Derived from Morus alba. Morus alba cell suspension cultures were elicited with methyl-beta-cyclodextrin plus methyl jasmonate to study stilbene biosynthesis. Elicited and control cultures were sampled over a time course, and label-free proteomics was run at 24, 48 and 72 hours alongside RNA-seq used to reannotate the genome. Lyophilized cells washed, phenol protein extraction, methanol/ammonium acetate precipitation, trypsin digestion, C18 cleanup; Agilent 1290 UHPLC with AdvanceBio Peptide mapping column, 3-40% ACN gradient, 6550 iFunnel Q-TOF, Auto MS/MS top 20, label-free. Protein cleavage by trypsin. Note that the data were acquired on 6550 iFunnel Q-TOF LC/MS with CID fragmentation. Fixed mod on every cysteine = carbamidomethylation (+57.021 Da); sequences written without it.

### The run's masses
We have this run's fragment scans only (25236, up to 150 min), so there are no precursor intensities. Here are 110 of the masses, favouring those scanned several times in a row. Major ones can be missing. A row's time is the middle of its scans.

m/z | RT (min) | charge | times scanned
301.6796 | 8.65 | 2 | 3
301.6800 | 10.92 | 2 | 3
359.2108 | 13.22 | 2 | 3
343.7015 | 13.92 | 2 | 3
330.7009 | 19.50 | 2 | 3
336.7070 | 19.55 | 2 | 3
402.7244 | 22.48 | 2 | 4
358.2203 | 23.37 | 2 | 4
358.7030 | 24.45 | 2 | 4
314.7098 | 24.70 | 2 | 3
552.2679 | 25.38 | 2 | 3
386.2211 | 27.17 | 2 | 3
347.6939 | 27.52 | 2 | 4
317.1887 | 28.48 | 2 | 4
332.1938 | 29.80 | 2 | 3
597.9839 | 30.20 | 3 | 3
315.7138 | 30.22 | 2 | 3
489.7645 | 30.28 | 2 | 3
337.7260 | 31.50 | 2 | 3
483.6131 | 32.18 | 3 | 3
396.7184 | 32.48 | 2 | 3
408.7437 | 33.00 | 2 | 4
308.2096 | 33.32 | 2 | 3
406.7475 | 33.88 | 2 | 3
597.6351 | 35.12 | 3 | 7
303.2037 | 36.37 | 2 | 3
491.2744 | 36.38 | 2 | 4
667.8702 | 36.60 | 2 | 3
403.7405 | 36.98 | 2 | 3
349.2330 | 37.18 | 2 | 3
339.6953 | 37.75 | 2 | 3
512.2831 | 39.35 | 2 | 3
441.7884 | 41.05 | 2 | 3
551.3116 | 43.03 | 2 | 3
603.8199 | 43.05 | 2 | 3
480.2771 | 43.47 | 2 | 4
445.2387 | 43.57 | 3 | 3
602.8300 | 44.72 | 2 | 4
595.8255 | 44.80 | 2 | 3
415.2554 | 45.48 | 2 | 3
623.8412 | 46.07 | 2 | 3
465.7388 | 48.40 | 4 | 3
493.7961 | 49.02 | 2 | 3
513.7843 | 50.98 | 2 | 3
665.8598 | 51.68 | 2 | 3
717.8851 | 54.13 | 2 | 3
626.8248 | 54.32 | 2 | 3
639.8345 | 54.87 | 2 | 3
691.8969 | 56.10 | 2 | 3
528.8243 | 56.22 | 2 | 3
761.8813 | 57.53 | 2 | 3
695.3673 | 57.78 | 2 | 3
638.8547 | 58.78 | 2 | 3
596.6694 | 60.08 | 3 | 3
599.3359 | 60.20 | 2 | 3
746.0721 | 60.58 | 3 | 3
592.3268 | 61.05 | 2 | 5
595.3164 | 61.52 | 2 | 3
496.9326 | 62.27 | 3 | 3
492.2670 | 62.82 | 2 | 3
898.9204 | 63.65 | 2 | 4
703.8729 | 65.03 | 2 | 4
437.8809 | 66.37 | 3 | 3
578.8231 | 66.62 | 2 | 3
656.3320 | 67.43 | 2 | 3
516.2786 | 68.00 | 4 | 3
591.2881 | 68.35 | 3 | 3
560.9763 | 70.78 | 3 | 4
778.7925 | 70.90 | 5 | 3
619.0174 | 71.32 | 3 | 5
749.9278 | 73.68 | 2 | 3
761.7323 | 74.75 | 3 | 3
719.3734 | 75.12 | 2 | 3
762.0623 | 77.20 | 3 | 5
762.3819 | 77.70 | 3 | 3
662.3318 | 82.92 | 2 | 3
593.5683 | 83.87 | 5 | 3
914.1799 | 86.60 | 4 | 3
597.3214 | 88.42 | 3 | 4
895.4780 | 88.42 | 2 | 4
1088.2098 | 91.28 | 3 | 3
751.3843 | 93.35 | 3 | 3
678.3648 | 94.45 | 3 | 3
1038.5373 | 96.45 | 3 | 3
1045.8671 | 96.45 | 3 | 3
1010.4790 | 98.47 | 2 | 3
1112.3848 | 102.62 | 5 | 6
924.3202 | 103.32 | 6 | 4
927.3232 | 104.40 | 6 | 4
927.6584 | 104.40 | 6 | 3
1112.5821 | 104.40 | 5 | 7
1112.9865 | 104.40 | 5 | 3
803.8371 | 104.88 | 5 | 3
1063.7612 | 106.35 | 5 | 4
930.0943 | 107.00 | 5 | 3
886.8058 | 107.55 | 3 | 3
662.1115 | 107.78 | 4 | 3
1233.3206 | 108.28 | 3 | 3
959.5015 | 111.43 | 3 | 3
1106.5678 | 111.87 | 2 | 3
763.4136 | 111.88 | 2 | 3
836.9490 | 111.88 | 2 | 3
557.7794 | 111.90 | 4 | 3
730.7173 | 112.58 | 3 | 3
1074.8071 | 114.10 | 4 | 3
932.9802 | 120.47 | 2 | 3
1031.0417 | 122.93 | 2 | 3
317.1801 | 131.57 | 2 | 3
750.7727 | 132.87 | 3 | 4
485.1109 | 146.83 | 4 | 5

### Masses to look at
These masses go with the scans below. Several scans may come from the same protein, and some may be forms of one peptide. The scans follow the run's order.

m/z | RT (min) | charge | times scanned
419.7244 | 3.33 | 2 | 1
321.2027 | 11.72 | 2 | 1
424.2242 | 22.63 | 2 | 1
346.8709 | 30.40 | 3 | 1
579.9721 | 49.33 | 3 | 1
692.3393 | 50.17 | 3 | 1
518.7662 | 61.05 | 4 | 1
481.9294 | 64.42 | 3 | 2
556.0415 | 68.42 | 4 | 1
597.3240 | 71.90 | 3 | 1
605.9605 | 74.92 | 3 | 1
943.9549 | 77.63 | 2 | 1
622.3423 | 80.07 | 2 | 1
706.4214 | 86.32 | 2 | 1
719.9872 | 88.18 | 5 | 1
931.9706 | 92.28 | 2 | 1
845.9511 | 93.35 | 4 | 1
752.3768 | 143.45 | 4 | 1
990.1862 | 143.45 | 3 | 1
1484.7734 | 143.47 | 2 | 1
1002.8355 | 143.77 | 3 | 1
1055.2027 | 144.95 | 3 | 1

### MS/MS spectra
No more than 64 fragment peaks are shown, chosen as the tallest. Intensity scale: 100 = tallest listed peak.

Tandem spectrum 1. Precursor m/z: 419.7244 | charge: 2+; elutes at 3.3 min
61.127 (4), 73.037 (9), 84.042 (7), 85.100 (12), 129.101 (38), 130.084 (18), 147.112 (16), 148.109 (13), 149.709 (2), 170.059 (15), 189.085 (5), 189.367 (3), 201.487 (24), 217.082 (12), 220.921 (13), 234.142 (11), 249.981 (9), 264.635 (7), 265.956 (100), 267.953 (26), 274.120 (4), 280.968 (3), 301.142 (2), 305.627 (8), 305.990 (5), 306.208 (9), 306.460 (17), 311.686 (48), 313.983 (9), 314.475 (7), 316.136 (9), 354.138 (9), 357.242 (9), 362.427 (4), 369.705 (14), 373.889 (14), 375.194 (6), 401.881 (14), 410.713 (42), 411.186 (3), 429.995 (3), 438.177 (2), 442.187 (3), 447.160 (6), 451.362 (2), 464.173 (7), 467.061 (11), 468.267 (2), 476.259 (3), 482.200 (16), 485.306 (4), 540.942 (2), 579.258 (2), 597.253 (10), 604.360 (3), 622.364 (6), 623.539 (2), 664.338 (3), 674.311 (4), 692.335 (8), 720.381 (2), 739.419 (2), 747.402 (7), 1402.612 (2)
Proposed peptide: TDHQPIK 98%
Source protein: Small ribosomal subunit protein uS2 (L484_003583, W9RF52, Morus notabilis)
Peak identities:
129.101,y(1)-H2O
130.084,y(1)-NH3
147.112,y(1)
189.085,a(2)
217.082,b(2)
311.686,y(5)++
354.138,b(3)
410.713,p-H2O++
476.259,HQPI internal
482.200,b(4)
485.306,y(4)
579.258,b(5)
622.364,y(5)
664.338,a(6)
692.335,b(6)

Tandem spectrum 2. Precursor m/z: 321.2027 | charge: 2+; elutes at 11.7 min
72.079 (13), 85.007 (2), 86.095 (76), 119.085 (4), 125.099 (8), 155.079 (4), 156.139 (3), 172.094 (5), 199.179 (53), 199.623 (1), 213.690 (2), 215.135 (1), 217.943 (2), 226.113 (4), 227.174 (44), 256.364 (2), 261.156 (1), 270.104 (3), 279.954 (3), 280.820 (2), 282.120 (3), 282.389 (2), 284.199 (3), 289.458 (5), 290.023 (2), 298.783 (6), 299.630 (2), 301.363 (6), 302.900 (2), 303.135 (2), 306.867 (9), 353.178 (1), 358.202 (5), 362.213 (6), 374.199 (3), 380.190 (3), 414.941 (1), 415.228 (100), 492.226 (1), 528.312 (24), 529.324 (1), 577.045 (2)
Proposed peptide: IIGPGGK 75%
Source protein: polyribonucleotide nucleotidyltransferase (L484_009651, W9R4G3, Morus notabilis), if the peptide is right
Peak identities:
86.095,L/I immonium
199.179,a(2)
227.174,b(2)
261.156,y(3)
284.199,b(3)
358.202,y(4)
415.228,y(5)
528.312,y(6)

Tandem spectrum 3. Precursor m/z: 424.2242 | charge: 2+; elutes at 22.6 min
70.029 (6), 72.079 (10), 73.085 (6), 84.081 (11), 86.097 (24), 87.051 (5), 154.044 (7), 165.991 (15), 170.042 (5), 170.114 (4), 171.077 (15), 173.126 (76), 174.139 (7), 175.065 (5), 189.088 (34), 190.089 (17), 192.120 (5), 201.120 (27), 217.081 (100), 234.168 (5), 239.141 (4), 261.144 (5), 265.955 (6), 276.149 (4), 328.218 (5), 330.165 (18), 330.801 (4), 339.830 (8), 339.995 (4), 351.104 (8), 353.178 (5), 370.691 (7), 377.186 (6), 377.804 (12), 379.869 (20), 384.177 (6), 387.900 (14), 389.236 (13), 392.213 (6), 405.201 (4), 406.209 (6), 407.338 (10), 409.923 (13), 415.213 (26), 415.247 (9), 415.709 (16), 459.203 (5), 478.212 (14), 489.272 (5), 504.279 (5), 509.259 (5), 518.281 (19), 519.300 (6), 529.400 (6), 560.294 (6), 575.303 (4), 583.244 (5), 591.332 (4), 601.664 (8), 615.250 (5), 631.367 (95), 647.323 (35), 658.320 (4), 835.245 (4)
Proposed peptide: unknown

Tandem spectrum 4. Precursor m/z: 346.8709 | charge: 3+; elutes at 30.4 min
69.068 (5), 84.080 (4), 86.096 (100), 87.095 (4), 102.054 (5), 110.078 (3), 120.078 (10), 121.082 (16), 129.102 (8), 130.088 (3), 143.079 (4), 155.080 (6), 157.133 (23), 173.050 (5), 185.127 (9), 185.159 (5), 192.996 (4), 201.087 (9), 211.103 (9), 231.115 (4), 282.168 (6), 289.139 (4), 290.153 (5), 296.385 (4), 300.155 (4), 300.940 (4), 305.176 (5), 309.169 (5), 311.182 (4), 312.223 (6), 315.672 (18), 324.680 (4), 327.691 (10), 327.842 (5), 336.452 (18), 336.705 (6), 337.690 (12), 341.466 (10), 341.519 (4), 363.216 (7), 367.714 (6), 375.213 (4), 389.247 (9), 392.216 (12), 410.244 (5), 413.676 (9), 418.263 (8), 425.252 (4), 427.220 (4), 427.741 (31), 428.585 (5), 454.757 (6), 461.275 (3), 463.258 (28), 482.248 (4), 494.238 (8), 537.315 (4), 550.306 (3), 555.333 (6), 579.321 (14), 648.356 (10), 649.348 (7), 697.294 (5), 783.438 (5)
Proposed peptide: LAAEVHLGTK 98%
Source protein: Small ribosomal subunit protein uS2 (L484_003583, W9RF52, Morus notabilis)
Peak identities:
84.080,K-NH3 immonium
86.096,L/I immonium
102.054,E immonium
129.102,y(1)-H2O
130.088,y(1)-NH3
143.079,AA internal
157.133,a(2)
185.127,b(2)
201.087,AE internal
300.155,AEV internal
305.176,y(3)
367.714,b(7)++
392.216,y(7)++
418.263,y(4)
427.741,y(8)++
463.258,y(9)++
537.315,y(5)-H2O
555.333,y(5)
783.438,y(7)

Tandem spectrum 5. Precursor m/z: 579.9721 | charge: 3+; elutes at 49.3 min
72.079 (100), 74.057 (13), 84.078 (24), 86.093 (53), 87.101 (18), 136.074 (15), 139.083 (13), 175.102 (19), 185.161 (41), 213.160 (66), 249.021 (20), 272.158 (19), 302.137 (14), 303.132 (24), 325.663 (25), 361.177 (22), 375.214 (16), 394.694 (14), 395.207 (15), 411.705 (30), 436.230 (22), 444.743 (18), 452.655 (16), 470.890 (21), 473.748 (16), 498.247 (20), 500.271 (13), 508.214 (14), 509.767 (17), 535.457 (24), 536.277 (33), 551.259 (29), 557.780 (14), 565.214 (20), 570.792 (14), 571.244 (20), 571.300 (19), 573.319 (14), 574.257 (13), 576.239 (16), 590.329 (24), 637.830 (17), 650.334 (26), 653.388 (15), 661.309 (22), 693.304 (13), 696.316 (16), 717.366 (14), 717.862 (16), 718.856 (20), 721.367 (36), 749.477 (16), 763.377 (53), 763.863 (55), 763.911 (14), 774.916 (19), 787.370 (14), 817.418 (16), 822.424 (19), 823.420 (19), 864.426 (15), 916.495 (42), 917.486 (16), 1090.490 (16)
Proposed peptide: VLPAHSDPVTAVDFNR 99%
Source protein: WD repeat-containing protein 5 (L484_016094, W9RYJ3, Morus notabilis)
Peak identities:
72.079,V immonium
86.093,L/I immonium
185.161,a(2)
213.160,b(2)
325.663,y(5)++
411.705,y(7)++
436.230,y(3)
500.271,b(10)-H2O++
508.214,PAHSD internal
509.767,y(9)++
551.259,y(4)
650.334,y(5)
721.367,y(6)
763.377,y(14)++
817.418,b(8)
822.424,y(7)
823.420,y(7) iso1
916.495,b(9)

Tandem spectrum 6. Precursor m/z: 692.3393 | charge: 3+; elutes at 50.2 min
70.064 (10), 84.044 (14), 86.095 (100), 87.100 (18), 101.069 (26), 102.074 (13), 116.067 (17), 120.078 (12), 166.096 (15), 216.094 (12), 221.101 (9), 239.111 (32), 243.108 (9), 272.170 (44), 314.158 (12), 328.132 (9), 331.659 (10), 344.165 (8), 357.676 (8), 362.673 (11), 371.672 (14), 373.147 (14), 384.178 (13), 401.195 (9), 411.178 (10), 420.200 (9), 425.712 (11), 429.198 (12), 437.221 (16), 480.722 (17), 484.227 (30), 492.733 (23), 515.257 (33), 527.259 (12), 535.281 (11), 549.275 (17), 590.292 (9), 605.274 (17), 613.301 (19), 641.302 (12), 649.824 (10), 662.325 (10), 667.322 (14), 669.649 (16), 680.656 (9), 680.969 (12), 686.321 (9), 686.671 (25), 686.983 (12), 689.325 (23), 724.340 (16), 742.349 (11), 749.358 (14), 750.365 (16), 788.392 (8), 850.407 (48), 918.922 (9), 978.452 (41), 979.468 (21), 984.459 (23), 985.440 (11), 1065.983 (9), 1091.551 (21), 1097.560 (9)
Proposed peptide: HTPGTFTNQLQTSFNEPR 99%
Source protein: Small ribosomal subunit protein uS2 (L484_003583, W9RF52, Morus notabilis)
Peak identities:
70.064,P immonium
84.044,E-H2O immonium
86.095,L/I immonium
87.100,L/I immonium iso1
101.069,Q immonium
120.078,F immonium
221.101,b(2)-H2O
239.111,b(2)
243.108,NQ internal
272.170,y(2)
362.673,b(7)-H2O++
425.712,y(7)++
480.722,y(8)-H2O++
492.733,b(9)++
515.257,y(4)
549.275,b(10)++
613.301,b(11)++
641.302,b(6)
662.325,y(5)
667.322,y(11)++
686.321,p-H2O+++
686.671,p-NH3+++
724.340,b(7)-H2O
742.349,b(7)
749.358,y(6)
850.407,y(7)
978.452,y(8)
984.459,b(9)
1091.551,y(9)

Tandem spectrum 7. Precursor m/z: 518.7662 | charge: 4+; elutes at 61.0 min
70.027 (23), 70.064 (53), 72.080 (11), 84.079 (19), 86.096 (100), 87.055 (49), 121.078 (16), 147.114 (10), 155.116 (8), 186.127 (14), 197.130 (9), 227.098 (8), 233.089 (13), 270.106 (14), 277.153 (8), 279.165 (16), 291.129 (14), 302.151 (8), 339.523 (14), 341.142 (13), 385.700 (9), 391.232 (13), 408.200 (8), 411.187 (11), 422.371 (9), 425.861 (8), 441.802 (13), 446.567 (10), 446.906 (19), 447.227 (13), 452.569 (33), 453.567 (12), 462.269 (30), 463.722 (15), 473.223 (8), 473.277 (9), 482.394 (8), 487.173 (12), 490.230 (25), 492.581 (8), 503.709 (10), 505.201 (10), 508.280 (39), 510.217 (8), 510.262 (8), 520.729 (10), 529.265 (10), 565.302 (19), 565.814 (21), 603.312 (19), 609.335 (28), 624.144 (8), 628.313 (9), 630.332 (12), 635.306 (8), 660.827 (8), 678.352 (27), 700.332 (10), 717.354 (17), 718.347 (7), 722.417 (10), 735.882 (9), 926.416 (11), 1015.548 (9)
Proposed peptide: KTMEINPENPIMEELRK 90%
Source protein: Heat shock cognate protein 80 (L484_020213, W9RXY8, Morus notabilis)
Peak identities:
70.064,P immonium
84.079,K-NH3 immonium
86.096,L/I immonium
87.055,N immonium
147.114,y(1)
341.142,NPE internal
452.569,y(11)+++
463.722,b(8)-NH3++
490.230,b(4)
508.280,y(8)++
520.729,b(9)-NH3++
565.302,y(9)++
603.312,b(5)
678.352,y(11)++
700.332,b(6)-NH3
717.354,b(6)
926.416,b(8)-NH3
1015.548,y(8)

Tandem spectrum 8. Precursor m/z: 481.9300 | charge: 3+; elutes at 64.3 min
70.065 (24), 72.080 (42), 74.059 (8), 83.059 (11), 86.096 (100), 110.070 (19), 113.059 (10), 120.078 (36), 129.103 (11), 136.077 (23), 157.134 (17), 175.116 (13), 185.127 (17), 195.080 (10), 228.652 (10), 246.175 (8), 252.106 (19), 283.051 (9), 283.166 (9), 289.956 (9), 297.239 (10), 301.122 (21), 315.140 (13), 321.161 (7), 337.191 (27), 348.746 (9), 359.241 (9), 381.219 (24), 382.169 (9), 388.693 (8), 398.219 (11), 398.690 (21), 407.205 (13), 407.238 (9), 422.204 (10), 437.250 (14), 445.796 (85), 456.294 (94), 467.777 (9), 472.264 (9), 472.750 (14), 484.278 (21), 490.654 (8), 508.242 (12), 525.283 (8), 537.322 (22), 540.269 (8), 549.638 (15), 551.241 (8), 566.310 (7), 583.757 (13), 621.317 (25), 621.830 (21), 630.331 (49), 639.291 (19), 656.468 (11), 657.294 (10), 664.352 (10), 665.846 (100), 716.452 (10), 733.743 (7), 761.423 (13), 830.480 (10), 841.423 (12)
Proposed peptide: LAEYHNLFPALR 99%
Source protein: glutaminase (L484_007670, W9RH61, Morus notabilis)
Peak identities:
70.065,P immonium
86.096,L/I immonium
110.070,H immonium
120.078,F immonium
136.077,Y immonium
157.134,a(2)
175.116,y(1)
185.127,b(2)
228.652,y(4)++
359.241,y(3)
407.238,y(7)-NH3++
456.294,y(4)
484.278,y(8)++
621.317,y(10)-H2O++
630.331,y(10)++
665.846,y(11)++
716.452,y(6)
830.480,y(7)
841.423,b(7)

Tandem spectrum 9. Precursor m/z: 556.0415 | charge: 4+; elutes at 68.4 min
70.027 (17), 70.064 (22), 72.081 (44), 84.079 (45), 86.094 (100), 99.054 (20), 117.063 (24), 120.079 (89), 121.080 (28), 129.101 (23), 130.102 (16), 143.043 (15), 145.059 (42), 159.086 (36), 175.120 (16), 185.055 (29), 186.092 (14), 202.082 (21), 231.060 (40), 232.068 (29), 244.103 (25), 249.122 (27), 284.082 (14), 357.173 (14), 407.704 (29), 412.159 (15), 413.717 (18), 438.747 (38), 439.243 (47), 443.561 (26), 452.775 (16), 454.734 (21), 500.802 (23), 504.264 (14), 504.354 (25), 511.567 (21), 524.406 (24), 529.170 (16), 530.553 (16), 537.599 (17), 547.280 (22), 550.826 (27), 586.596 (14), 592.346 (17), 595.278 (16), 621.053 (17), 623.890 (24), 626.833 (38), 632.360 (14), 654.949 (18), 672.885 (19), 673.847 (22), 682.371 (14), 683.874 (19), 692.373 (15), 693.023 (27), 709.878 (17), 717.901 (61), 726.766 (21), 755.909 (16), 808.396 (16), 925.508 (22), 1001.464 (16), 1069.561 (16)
Proposed peptide: GSDSRPLTGVVFEPFEEVKK 90%
Source protein: Ferritin (L484_006935, W9QDL9, Morus notabilis)
Peak identities:
70.064,P immonium
72.081,V immonium
84.079,K-NH3 immonium
86.094,L/I immonium
120.079,F immonium
129.101,y(1)-H2O
145.059,b(2)
407.704,b(8)++
438.747,y(7)++
632.360,y(5)
1069.561,b(11)

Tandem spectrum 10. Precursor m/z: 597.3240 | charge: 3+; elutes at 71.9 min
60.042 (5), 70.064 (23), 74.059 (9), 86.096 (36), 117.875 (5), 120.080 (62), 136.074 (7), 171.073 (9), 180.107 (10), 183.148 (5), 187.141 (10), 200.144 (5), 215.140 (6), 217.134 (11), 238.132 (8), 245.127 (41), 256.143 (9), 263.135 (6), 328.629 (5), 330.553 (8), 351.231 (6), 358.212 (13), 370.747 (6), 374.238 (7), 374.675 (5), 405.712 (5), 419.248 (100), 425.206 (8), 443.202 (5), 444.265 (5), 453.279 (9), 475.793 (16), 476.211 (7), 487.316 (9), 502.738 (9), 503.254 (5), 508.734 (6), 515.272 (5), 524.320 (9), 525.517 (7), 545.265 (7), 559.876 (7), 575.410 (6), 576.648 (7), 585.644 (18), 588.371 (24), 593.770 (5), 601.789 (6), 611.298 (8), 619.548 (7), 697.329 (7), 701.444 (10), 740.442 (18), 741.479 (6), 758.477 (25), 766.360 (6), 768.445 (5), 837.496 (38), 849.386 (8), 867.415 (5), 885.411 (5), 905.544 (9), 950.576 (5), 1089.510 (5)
Proposed peptide: LVHEMSSTFGLTLNLK 99%
Source protein: YTH domain-containing family protein (L484_003931, W9QYM7, Morus notabilis)
Peak identities:
74.059,y(1)++
86.096,L/I immonium
120.080,F immonium
351.231,y(6)++
374.238,y(3)
443.202,b(8)++
444.265,y(8)-H2O++
453.279,y(8)++
487.316,y(4)
545.265,b(10)++
588.371,y(5)
601.789,b(11)++
697.329,b(6)
701.444,y(6)
758.477,y(7)
766.360,b(7)-H2O
867.415,b(8)-H2O
885.411,b(8)
905.544,y(8)
1089.510,b(10)
Looks chimeric with: FPLPPAIINGR (2+), giving b(2) 245.127, b(3) 358.212, y(7) 740.442, y(8) 837.496, y(9) 950.576

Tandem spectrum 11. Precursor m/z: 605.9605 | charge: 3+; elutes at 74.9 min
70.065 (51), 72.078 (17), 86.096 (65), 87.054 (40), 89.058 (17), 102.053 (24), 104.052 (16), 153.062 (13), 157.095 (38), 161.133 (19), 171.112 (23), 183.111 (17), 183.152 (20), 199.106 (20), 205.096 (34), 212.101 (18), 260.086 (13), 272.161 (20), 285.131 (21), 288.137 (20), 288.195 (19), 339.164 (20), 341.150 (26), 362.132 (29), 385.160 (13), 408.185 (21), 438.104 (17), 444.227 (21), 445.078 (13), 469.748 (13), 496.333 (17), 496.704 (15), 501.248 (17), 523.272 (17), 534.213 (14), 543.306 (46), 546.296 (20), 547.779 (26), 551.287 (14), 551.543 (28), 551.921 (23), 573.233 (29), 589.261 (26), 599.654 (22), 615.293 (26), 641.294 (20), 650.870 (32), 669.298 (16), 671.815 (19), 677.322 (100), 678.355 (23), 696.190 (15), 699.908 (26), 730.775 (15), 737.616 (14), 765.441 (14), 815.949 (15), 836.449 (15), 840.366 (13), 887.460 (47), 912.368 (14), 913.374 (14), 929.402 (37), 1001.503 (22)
Proposed peptide: TMEINPENPIMEELR 90%
Source protein: Heat shock cognate protein 80 (L484_020213, W9RXY8, Morus notabilis)
Peak identities:
70.065,P immonium
86.096,L/I immonium
87.054,N immonium
102.053,E immonium
104.052,M immonium
205.096,a(2)
339.164,y(5)++
362.132,b(3)
444.227,y(7)++
501.248,y(8)++
546.296,y(4)
589.261,b(5)
669.298,b(6)-NH3
677.322,y(5)
887.460,y(7)
912.368,b(8)-NH3
913.374,b(8)-NH3 iso1
929.402,b(8)
1001.503,y(8)

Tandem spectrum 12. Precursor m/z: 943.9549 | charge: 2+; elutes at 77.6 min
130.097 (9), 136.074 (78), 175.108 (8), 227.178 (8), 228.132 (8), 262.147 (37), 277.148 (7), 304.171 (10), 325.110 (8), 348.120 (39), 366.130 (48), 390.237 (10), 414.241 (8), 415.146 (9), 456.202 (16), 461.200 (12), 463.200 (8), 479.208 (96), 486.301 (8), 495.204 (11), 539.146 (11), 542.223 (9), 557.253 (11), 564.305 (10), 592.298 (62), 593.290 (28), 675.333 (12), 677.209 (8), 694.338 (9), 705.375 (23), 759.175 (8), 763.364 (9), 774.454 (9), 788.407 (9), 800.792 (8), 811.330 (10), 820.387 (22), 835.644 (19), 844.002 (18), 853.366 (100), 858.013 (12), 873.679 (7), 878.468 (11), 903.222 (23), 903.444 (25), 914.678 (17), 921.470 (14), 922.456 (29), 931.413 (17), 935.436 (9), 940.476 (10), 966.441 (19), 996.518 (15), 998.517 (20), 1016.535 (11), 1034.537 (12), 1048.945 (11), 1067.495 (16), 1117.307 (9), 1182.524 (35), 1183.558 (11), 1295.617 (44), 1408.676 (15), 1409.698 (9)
Proposed peptide: not identified

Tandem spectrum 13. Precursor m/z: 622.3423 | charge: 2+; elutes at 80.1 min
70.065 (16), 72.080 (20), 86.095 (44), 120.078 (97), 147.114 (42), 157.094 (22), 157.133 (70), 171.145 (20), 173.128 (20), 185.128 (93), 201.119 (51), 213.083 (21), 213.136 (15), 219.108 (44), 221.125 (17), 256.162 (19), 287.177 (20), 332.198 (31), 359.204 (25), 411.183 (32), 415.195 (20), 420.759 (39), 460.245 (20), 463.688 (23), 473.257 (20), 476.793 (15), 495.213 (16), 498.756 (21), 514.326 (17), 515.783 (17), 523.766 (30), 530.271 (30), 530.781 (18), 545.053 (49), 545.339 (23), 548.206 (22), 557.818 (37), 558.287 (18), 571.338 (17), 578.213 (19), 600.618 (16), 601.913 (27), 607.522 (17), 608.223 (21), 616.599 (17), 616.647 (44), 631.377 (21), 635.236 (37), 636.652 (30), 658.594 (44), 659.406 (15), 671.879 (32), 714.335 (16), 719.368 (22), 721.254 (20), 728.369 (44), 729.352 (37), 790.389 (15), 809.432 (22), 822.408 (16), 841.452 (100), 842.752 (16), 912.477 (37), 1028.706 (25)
Proposed peptide: ALFAISSIMYK 99%
Source protein: KH domain-containing protein (L484_005330, W9R2V5, Morus notabilis)
Peak identities:
86.095,L/I immonium
120.078,F immonium
147.114,y(1)
157.133,a(2)
185.128,b(2)
332.198,b(3)
530.271,y(9)++
728.369,y(6)
841.452,y(7)
912.477,y(8)

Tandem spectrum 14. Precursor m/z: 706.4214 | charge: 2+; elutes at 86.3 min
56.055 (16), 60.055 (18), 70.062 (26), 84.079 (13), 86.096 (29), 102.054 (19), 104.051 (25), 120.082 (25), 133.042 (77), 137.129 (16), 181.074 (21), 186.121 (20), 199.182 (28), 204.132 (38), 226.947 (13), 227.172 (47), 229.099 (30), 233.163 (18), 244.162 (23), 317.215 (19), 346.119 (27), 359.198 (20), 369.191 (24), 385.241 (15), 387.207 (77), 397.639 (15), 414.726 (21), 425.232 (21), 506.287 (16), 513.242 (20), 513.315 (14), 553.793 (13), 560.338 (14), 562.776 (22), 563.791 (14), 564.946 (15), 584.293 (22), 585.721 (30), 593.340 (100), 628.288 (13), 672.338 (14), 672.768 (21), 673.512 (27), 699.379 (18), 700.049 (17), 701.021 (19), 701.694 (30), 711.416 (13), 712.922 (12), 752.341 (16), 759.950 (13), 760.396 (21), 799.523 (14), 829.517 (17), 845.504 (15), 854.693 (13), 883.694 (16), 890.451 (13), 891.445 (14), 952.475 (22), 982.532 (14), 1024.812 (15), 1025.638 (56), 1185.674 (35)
Proposed peptide: ILCPVGVIGSVIGK 90%
Source protein: KH domain-containing protein (L484_005330, W9R2V5, Morus notabilis)
Peak identities:
70.062,P immonium
86.096,L/I immonium
133.042,C(cam) immonium
199.182,a(2)
204.132,y(2)
227.172,b(2)
317.215,y(3)
369.191,b(3)-H2O
387.207,b(3)
513.315,y(11)++
560.338,y(6)
593.340,y(12)++
829.517,y(9)
1025.638,y(11)
1185.674,y(12)

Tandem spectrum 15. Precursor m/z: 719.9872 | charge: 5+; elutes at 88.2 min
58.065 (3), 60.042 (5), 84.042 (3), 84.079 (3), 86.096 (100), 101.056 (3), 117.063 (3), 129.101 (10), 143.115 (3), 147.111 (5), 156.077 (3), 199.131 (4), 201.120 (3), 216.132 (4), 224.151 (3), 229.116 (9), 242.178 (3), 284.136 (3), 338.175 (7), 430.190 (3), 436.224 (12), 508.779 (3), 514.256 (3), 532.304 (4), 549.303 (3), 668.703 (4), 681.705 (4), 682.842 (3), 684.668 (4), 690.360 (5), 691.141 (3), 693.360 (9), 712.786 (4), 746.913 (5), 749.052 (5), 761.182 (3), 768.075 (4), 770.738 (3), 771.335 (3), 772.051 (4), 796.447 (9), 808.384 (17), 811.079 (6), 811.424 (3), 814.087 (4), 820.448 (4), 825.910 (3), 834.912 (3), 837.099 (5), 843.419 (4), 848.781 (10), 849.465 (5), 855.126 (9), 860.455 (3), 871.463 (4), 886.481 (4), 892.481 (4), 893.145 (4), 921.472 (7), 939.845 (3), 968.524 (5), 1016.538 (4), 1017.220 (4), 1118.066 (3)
Proposed peptide: SKLDAQPELFIHIVPDKTNNTLSIIDSGIGMTK 90%
Source protein: Heat shock cognate protein 80 (L484_020213, W9RXY8, Morus notabilis)
Peak identities:
86.096,L/I immonium
129.101,y(1)-H2O
147.111,y(1)
216.132,b(2)
229.116,LD internal
338.175,y(7)-H2O++
436.224,y(4)
508.779,y(10)-H2O++
549.303,y(5)
690.360,b(12)++
693.360,y(7)
746.913,b(13)++
796.447,b(14)++
808.384,y(8)
892.481,b(24)+++
921.472,y(9)
968.524,b(26)+++
1016.538,b(28)+++

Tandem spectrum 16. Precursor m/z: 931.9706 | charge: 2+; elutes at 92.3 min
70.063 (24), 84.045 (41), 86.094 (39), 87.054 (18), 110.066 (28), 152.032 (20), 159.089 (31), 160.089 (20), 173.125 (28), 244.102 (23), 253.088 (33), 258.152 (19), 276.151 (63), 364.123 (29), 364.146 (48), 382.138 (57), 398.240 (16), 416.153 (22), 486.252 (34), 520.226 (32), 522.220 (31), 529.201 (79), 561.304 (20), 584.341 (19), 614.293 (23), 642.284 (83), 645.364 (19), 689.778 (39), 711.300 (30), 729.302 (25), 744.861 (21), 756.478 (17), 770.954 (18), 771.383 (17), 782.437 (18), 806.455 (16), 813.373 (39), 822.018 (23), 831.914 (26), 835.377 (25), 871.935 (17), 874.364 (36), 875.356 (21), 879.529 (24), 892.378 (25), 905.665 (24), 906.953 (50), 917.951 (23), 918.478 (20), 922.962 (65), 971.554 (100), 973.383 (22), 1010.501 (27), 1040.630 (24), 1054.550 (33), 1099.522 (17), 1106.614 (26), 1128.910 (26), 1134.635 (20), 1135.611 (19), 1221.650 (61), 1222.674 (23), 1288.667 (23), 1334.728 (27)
Proposed peptide: (+27.99)-HSEFISYPISLWVEK 55% or HS(+27.99)EFISYPISLWVEK 30%
Source protein: Heat shock cognate protein 80 (L484_020213, W9RXY8, Morus notabilis)
Peak identities (first sequence):
70.063,P immonium
84.045,E-H2O immonium
86.094,L/I immonium
159.089,W immonium
276.151,y(2)
364.123,b(3)-H2O
364.146,SEF internal
382.138,b(3)
529.201,b(4)
561.304,y(4)
614.293,a(5)
642.284,b(5)
711.300,b(6)-H2O
744.861,b(12)++
874.364,b(7)-H2O
892.378,b(7)
922.962,p-H2O++
971.554,y(8)
1134.635,y(9)
1221.650,y(10)
1334.728,y(11)

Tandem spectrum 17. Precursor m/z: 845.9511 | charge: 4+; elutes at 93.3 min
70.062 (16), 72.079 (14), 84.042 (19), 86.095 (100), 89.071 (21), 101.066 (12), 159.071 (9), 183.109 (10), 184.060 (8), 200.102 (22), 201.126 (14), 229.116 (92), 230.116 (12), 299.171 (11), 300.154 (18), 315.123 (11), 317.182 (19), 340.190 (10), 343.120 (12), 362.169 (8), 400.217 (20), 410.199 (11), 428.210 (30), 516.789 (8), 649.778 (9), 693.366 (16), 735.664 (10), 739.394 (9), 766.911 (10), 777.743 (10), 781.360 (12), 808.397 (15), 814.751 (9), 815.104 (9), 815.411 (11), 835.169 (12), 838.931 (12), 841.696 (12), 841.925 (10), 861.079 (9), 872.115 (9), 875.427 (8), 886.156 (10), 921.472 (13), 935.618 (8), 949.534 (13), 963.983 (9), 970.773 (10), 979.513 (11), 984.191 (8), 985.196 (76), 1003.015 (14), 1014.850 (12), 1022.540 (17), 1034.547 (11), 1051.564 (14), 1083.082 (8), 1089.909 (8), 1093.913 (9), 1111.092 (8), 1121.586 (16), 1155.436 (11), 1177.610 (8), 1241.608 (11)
Relative to scan 15, this peptide measures about 215.12 Da lighter. Recurring here: scan 15's y(7), y(8) and y(9).
Proposed peptide: LDAQPELFIHIVPDKTNNTLSIIDSGIGMTK 90%
Source protein: Heat shock cognate protein 80 (L484_020213, W9RXY8, Morus notabilis)
Peak identities:
72.079,V immonium
86.095,L/I immonium
200.102,AQ internal
201.126,a(2)
229.116,b(2)
300.154,b(3)
362.169,y(3)-NH3
400.217,a(4)
410.199,b(4)-H2O
428.210,b(4)
693.366,y(7)
808.397,y(8)
841.696,p-NH3++++
921.472,y(9)
985.196,y(27)+++
1003.015,y(19)++
1034.547,y(10)
1051.564,y(29)+++
1089.909,y(30)+++
1121.586,y(11)
1177.610,y(22)++

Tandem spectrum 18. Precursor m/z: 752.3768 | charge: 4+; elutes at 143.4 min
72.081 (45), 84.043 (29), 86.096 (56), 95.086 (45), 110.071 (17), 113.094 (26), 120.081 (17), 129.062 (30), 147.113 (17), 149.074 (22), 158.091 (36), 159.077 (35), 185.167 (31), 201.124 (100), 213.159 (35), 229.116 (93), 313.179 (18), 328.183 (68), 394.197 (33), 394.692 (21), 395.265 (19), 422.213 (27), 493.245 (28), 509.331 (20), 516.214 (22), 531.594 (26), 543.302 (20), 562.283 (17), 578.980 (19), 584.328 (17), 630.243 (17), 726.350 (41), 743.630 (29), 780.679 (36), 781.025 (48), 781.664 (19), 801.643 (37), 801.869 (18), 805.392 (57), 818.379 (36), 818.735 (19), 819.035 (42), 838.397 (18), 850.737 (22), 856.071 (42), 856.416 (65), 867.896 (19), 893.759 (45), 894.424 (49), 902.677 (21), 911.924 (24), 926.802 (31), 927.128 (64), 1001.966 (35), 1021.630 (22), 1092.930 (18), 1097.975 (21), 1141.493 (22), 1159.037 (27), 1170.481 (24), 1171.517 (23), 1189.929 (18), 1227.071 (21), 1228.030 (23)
Proposed peptide: DLVLLLFETALLTSGFSLDDPNTFGNR with a potassium ion in place of a proton (+37.956 Da) (unlocalised) 40%
Source protein: Heat shock cognate protein 80 (L484_020213, W9RXY8, Morus notabilis), if the peptide is right
Peak identities:
72.081,V immonium
84.043,E-H2O immonium
86.096,L/I immonium
120.081,F immonium
158.091,y(1)-NH3
201.124,a(2)
229.116,b(2)
328.183,b(3)
394.197,y(7)-H2O++
394.692,y(7)-NH3++
493.245,y(4)
805.392,y(7)
1227.071,y(22)++

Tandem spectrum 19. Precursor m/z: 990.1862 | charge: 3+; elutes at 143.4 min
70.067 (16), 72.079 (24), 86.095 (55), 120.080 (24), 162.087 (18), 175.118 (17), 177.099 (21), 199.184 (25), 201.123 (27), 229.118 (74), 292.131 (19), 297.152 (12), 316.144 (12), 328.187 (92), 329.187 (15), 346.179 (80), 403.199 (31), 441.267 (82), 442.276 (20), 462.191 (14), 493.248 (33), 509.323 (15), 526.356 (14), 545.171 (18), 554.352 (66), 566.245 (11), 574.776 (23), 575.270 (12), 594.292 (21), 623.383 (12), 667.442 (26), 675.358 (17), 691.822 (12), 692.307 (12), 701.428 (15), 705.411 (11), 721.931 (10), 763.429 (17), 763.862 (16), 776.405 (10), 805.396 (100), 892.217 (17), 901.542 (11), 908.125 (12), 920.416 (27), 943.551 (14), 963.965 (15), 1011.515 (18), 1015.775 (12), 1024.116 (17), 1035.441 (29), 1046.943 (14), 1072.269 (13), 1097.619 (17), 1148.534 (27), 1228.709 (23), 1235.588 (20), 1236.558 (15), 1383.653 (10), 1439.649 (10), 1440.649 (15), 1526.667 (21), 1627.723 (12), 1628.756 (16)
Proposed peptide: DLVLLLFETALLTSGFSLDDPNTFGNR 99%
Source protein: Heat shock cognate protein 80 (L484_020213, W9RXY8, Morus notabilis)
Peak identities:
70.067,P immonium
72.079,V immonium
86.095,L/I immonium
120.080,F immonium
175.118,y(1)
201.123,a(2)
229.118,b(2)
328.187,b(3)
346.179,y(3)
403.199,y(7)++
441.267,b(4)
493.248,y(4)
526.356,a(5)
554.352,b(5)
574.776,y(10)++
594.292,y(5)
667.442,b(6)
691.822,y(12)++
763.862,y(14)++
805.396,y(7)
920.416,y(8)
943.551,b(8)
1035.441,y(9)
1097.619,b(10)-H2O
1148.534,y(10)
1228.709,b(11)
1235.588,y(11)
1439.649,y(13)
1440.649,y(13) iso1
1526.667,y(14)
1627.723,y(15)

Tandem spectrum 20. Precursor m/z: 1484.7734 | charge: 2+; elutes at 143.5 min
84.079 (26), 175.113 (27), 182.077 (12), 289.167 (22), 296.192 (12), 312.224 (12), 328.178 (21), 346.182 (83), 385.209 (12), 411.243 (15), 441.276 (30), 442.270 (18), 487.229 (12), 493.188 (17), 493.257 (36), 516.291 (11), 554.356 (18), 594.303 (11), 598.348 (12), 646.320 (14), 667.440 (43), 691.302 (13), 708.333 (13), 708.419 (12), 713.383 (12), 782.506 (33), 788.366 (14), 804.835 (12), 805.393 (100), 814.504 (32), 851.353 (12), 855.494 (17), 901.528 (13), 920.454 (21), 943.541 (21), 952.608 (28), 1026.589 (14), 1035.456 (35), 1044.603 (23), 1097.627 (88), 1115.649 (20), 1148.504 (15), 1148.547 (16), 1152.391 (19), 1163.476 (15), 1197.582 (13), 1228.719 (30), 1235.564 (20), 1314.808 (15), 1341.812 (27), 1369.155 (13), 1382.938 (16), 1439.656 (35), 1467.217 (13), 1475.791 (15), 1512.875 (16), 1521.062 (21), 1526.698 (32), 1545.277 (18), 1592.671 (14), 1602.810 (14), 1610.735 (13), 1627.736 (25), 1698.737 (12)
The same neutral mass as scan 19, in a different charge state and at about the same time. Recurring here: scan 19's y(5), y(7), y(9), y(10), y(11), y(13), y(14) and y(15).
Proposed peptide: DLVLLLFETALLTSGFSLDDPNTFGNR 99%
Source protein: Heat shock cognate protein 80 (L484_020213, W9RXY8, Morus notabilis)
Peak identities:
289.167,y(2)
346.182,y(3)
441.276,b(4)
493.257,y(4)
554.356,b(5)
594.303,y(5)
667.440,b(6)
691.302,y(6)-NH3
708.333,y(6)
788.366,y(7)-NH3
805.393,y(7)
814.504,b(7)
943.541,b(8)
1026.589,b(9)-H2O
1035.456,y(9)
1044.603,b(9)
1097.627,b(10)-H2O
1115.649,b(10)
1148.547,y(10)
1228.719,b(11)
1235.564,y(11)
1341.812,b(12)
1439.656,y(13)
1475.791,p-H2O++
1526.698,y(14)
1610.735,y(15)-NH3
1627.736,y(15)

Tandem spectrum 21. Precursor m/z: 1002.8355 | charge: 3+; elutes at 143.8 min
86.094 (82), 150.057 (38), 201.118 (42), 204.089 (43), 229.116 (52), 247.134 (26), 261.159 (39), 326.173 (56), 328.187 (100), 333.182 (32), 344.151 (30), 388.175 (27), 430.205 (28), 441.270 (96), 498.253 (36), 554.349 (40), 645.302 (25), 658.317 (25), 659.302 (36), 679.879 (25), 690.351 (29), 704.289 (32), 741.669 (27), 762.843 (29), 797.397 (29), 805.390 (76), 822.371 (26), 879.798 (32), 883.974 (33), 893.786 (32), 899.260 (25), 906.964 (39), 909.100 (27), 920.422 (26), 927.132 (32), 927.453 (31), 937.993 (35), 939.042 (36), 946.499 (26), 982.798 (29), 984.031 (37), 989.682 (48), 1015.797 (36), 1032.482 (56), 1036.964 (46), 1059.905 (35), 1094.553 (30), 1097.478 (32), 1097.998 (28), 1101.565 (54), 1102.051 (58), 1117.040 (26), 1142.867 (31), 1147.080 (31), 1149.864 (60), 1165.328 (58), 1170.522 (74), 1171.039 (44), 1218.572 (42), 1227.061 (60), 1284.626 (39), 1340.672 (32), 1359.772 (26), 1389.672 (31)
Proposed peptide: DLVLLLFETALLTSGFSLDDPNTFGNR and a potassium ion in place of a proton (+37.956 Da), position not fixed by the fragments 40%
Source protein: Heat shock cognate protein 80 (L484_020213, W9RXY8, Morus notabilis), if the peptide is right
Peak identities:
86.094,L/I immonium
201.118,a(2)
229.116,b(2)
328.187,b(3)
441.270,b(4)
554.349,b(5)
805.390,y(7)
920.422,y(8)
1032.482,y(19)++
1170.522,y(21)++
1218.572,y(22)-NH3++
1227.061,y(22)++
1389.672,y(25)++

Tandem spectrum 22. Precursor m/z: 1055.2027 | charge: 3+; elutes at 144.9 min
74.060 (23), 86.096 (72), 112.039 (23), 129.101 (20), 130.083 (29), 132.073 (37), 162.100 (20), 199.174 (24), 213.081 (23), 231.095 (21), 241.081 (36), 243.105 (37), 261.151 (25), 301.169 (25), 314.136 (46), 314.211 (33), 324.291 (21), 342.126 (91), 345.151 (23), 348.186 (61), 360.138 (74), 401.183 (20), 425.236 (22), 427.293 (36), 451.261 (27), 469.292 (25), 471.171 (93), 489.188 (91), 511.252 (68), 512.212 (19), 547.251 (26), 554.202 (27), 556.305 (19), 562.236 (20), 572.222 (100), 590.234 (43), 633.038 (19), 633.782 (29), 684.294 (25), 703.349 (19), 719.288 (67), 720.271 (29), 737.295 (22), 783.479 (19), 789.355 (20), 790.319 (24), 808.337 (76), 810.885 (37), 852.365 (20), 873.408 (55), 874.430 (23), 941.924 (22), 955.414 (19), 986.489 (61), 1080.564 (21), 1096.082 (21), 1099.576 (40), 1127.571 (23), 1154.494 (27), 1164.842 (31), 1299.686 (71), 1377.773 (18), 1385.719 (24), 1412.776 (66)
Proposed peptide: (+42.01)-SETETFAFQAEINQLLSLIINTFYSNK 99%
Source protein: Heat shock cognate protein 80 (L484_020213, W9RXY8, Morus notabilis)
Peak identities:
74.060,y(1)++
86.096,L/I immonium
129.101,y(1)-H2O
231.095,a(2)
241.081,b(2)-H2O
261.151,y(2)
342.126,b(3)-H2O
348.186,y(3)
360.138,b(3)
427.293,LLSL internal
471.171,b(4)-H2O
489.188,b(4)
511.252,y(4)
512.212,FYSN internal
562.236,a(5)
572.222,b(5)-H2O
590.234,b(5)
719.288,b(6)-H2O
737.295,b(6)
790.319,b(7)-H2O
808.337,b(7)
873.408,y(7)
955.414,b(8)
986.489,y(8)
1096.082,y(19)-H2O++
1099.576,y(9)
1154.494,b(10)
1299.686,y(11)
1412.776,y(12)

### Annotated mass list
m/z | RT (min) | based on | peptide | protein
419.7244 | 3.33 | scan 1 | TDHQPIK | Small ribosomal subunit protein uS2 (W9RF52)
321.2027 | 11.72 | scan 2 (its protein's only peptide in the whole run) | IIGPGGK (uncertain) | polyribonucleotide nucleotidyltransferase (W9R4G3), if the peptide is right (rests on one peptide)
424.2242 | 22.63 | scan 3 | no label | -
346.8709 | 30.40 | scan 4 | LAAEVHLGTK | Small ribosomal subunit protein uS2 (W9RF52)
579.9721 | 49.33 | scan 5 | VLPAHSDPVTAVDFNR | WD repeat-containing protein 5 (W9RYJ3)
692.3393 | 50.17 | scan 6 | HTPGTFTNQLQTSFNEPR | Small ribosomal subunit protein uS2 (W9RF52)
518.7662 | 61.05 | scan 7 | KTMEINPENPIMEELRK | Heat shock cognate protein 80 (W9RXY8)
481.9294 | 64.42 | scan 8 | LAEYHNLFPALR | glutaminase (W9RH61)
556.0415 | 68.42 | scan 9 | GSDSRPLTGVVFEPFEEVKK | Ferritin (W9QDL9)
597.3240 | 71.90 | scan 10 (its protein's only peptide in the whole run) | LVHEMSSTFGLTLNLK | YTH domain-containing family protein (W9QYM7) (rests on one peptide)
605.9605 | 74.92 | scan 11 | TMEINPENPIMEELR | Heat shock cognate protein 80 (W9RXY8)
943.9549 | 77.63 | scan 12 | no label | -
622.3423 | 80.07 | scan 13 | ALFAISSIMYK | KH domain-containing protein (W9R2V5)
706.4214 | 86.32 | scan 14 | ILCPVGVIGSVIGK | KH domain-containing protein (W9R2V5)
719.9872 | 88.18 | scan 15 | SKLDAQPELFIHIVPDKTNNTLSIIDSGIGMTK | Heat shock cognate protein 80 (W9RXY8)
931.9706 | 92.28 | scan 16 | (+27.99)-HSEFISYPISLWVEK (site uncertain) | Heat shock cognate protein 80 (W9RXY8)
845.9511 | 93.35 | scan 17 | LDAQPELFIHIVPDKTNNTLSIIDSGIGMTK | Heat shock cognate protein 80 (W9RXY8)
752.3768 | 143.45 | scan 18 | DLVLLLFETALLTSGFSLDDPNTFGNR plus a potassium ion in place of a proton (+37.956 Da), site not determined (only a guess) | Heat shock cognate protein 80 (W9RXY8), if the peptide is right
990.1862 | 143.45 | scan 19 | DLVLLLFETALLTSGFSLDDPNTFGNR | Heat shock cognate protein 80 (W9RXY8)
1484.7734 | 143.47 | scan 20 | DLVLLLFETALLTSGFSLDDPNTFGNR | Heat shock cognate protein 80 (W9RXY8)
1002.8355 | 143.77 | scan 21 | DLVLLLFETALLTSGFSLDDPNTFGNR and a potassium ion in place of a proton (+37.956 Da), position not fixed by the fragments (only a guess) | Heat shock cognate protein 80 (W9RXY8), if the peptide is right
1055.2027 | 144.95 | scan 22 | (+42.01)-SETETFAFQAEINQLLSLIINTFYSNK | Heat shock cognate protein 80 (W9RXY8)

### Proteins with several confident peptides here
- Scans 1, 4 and 6: 3 peptides of Small ribosomal subunit protein uS2 (L484_003583, W9RF52, Morus notabilis). These scans cover residues 24-33, 108-125 and 134-140 of its 308 residues.
- Scans 7, 11, 15, 16, 17, 19, 20 and 22: 7 peptides of Heat shock cognate protein 80 (L484_020213, W9RXY8, Morus notabilis). These scans cover residues 2-28, 55-87, 198-212, 603-619 and 632-658 of its 732 residues. Scans 18 and 21 may belong here too.
- Scans 13 and 14: 2 peptides of KH domain-containing protein (L484_005330, W9R2V5, Morus notabilis). These scans cover residues 43-56 and 216-226 of its 633 residues.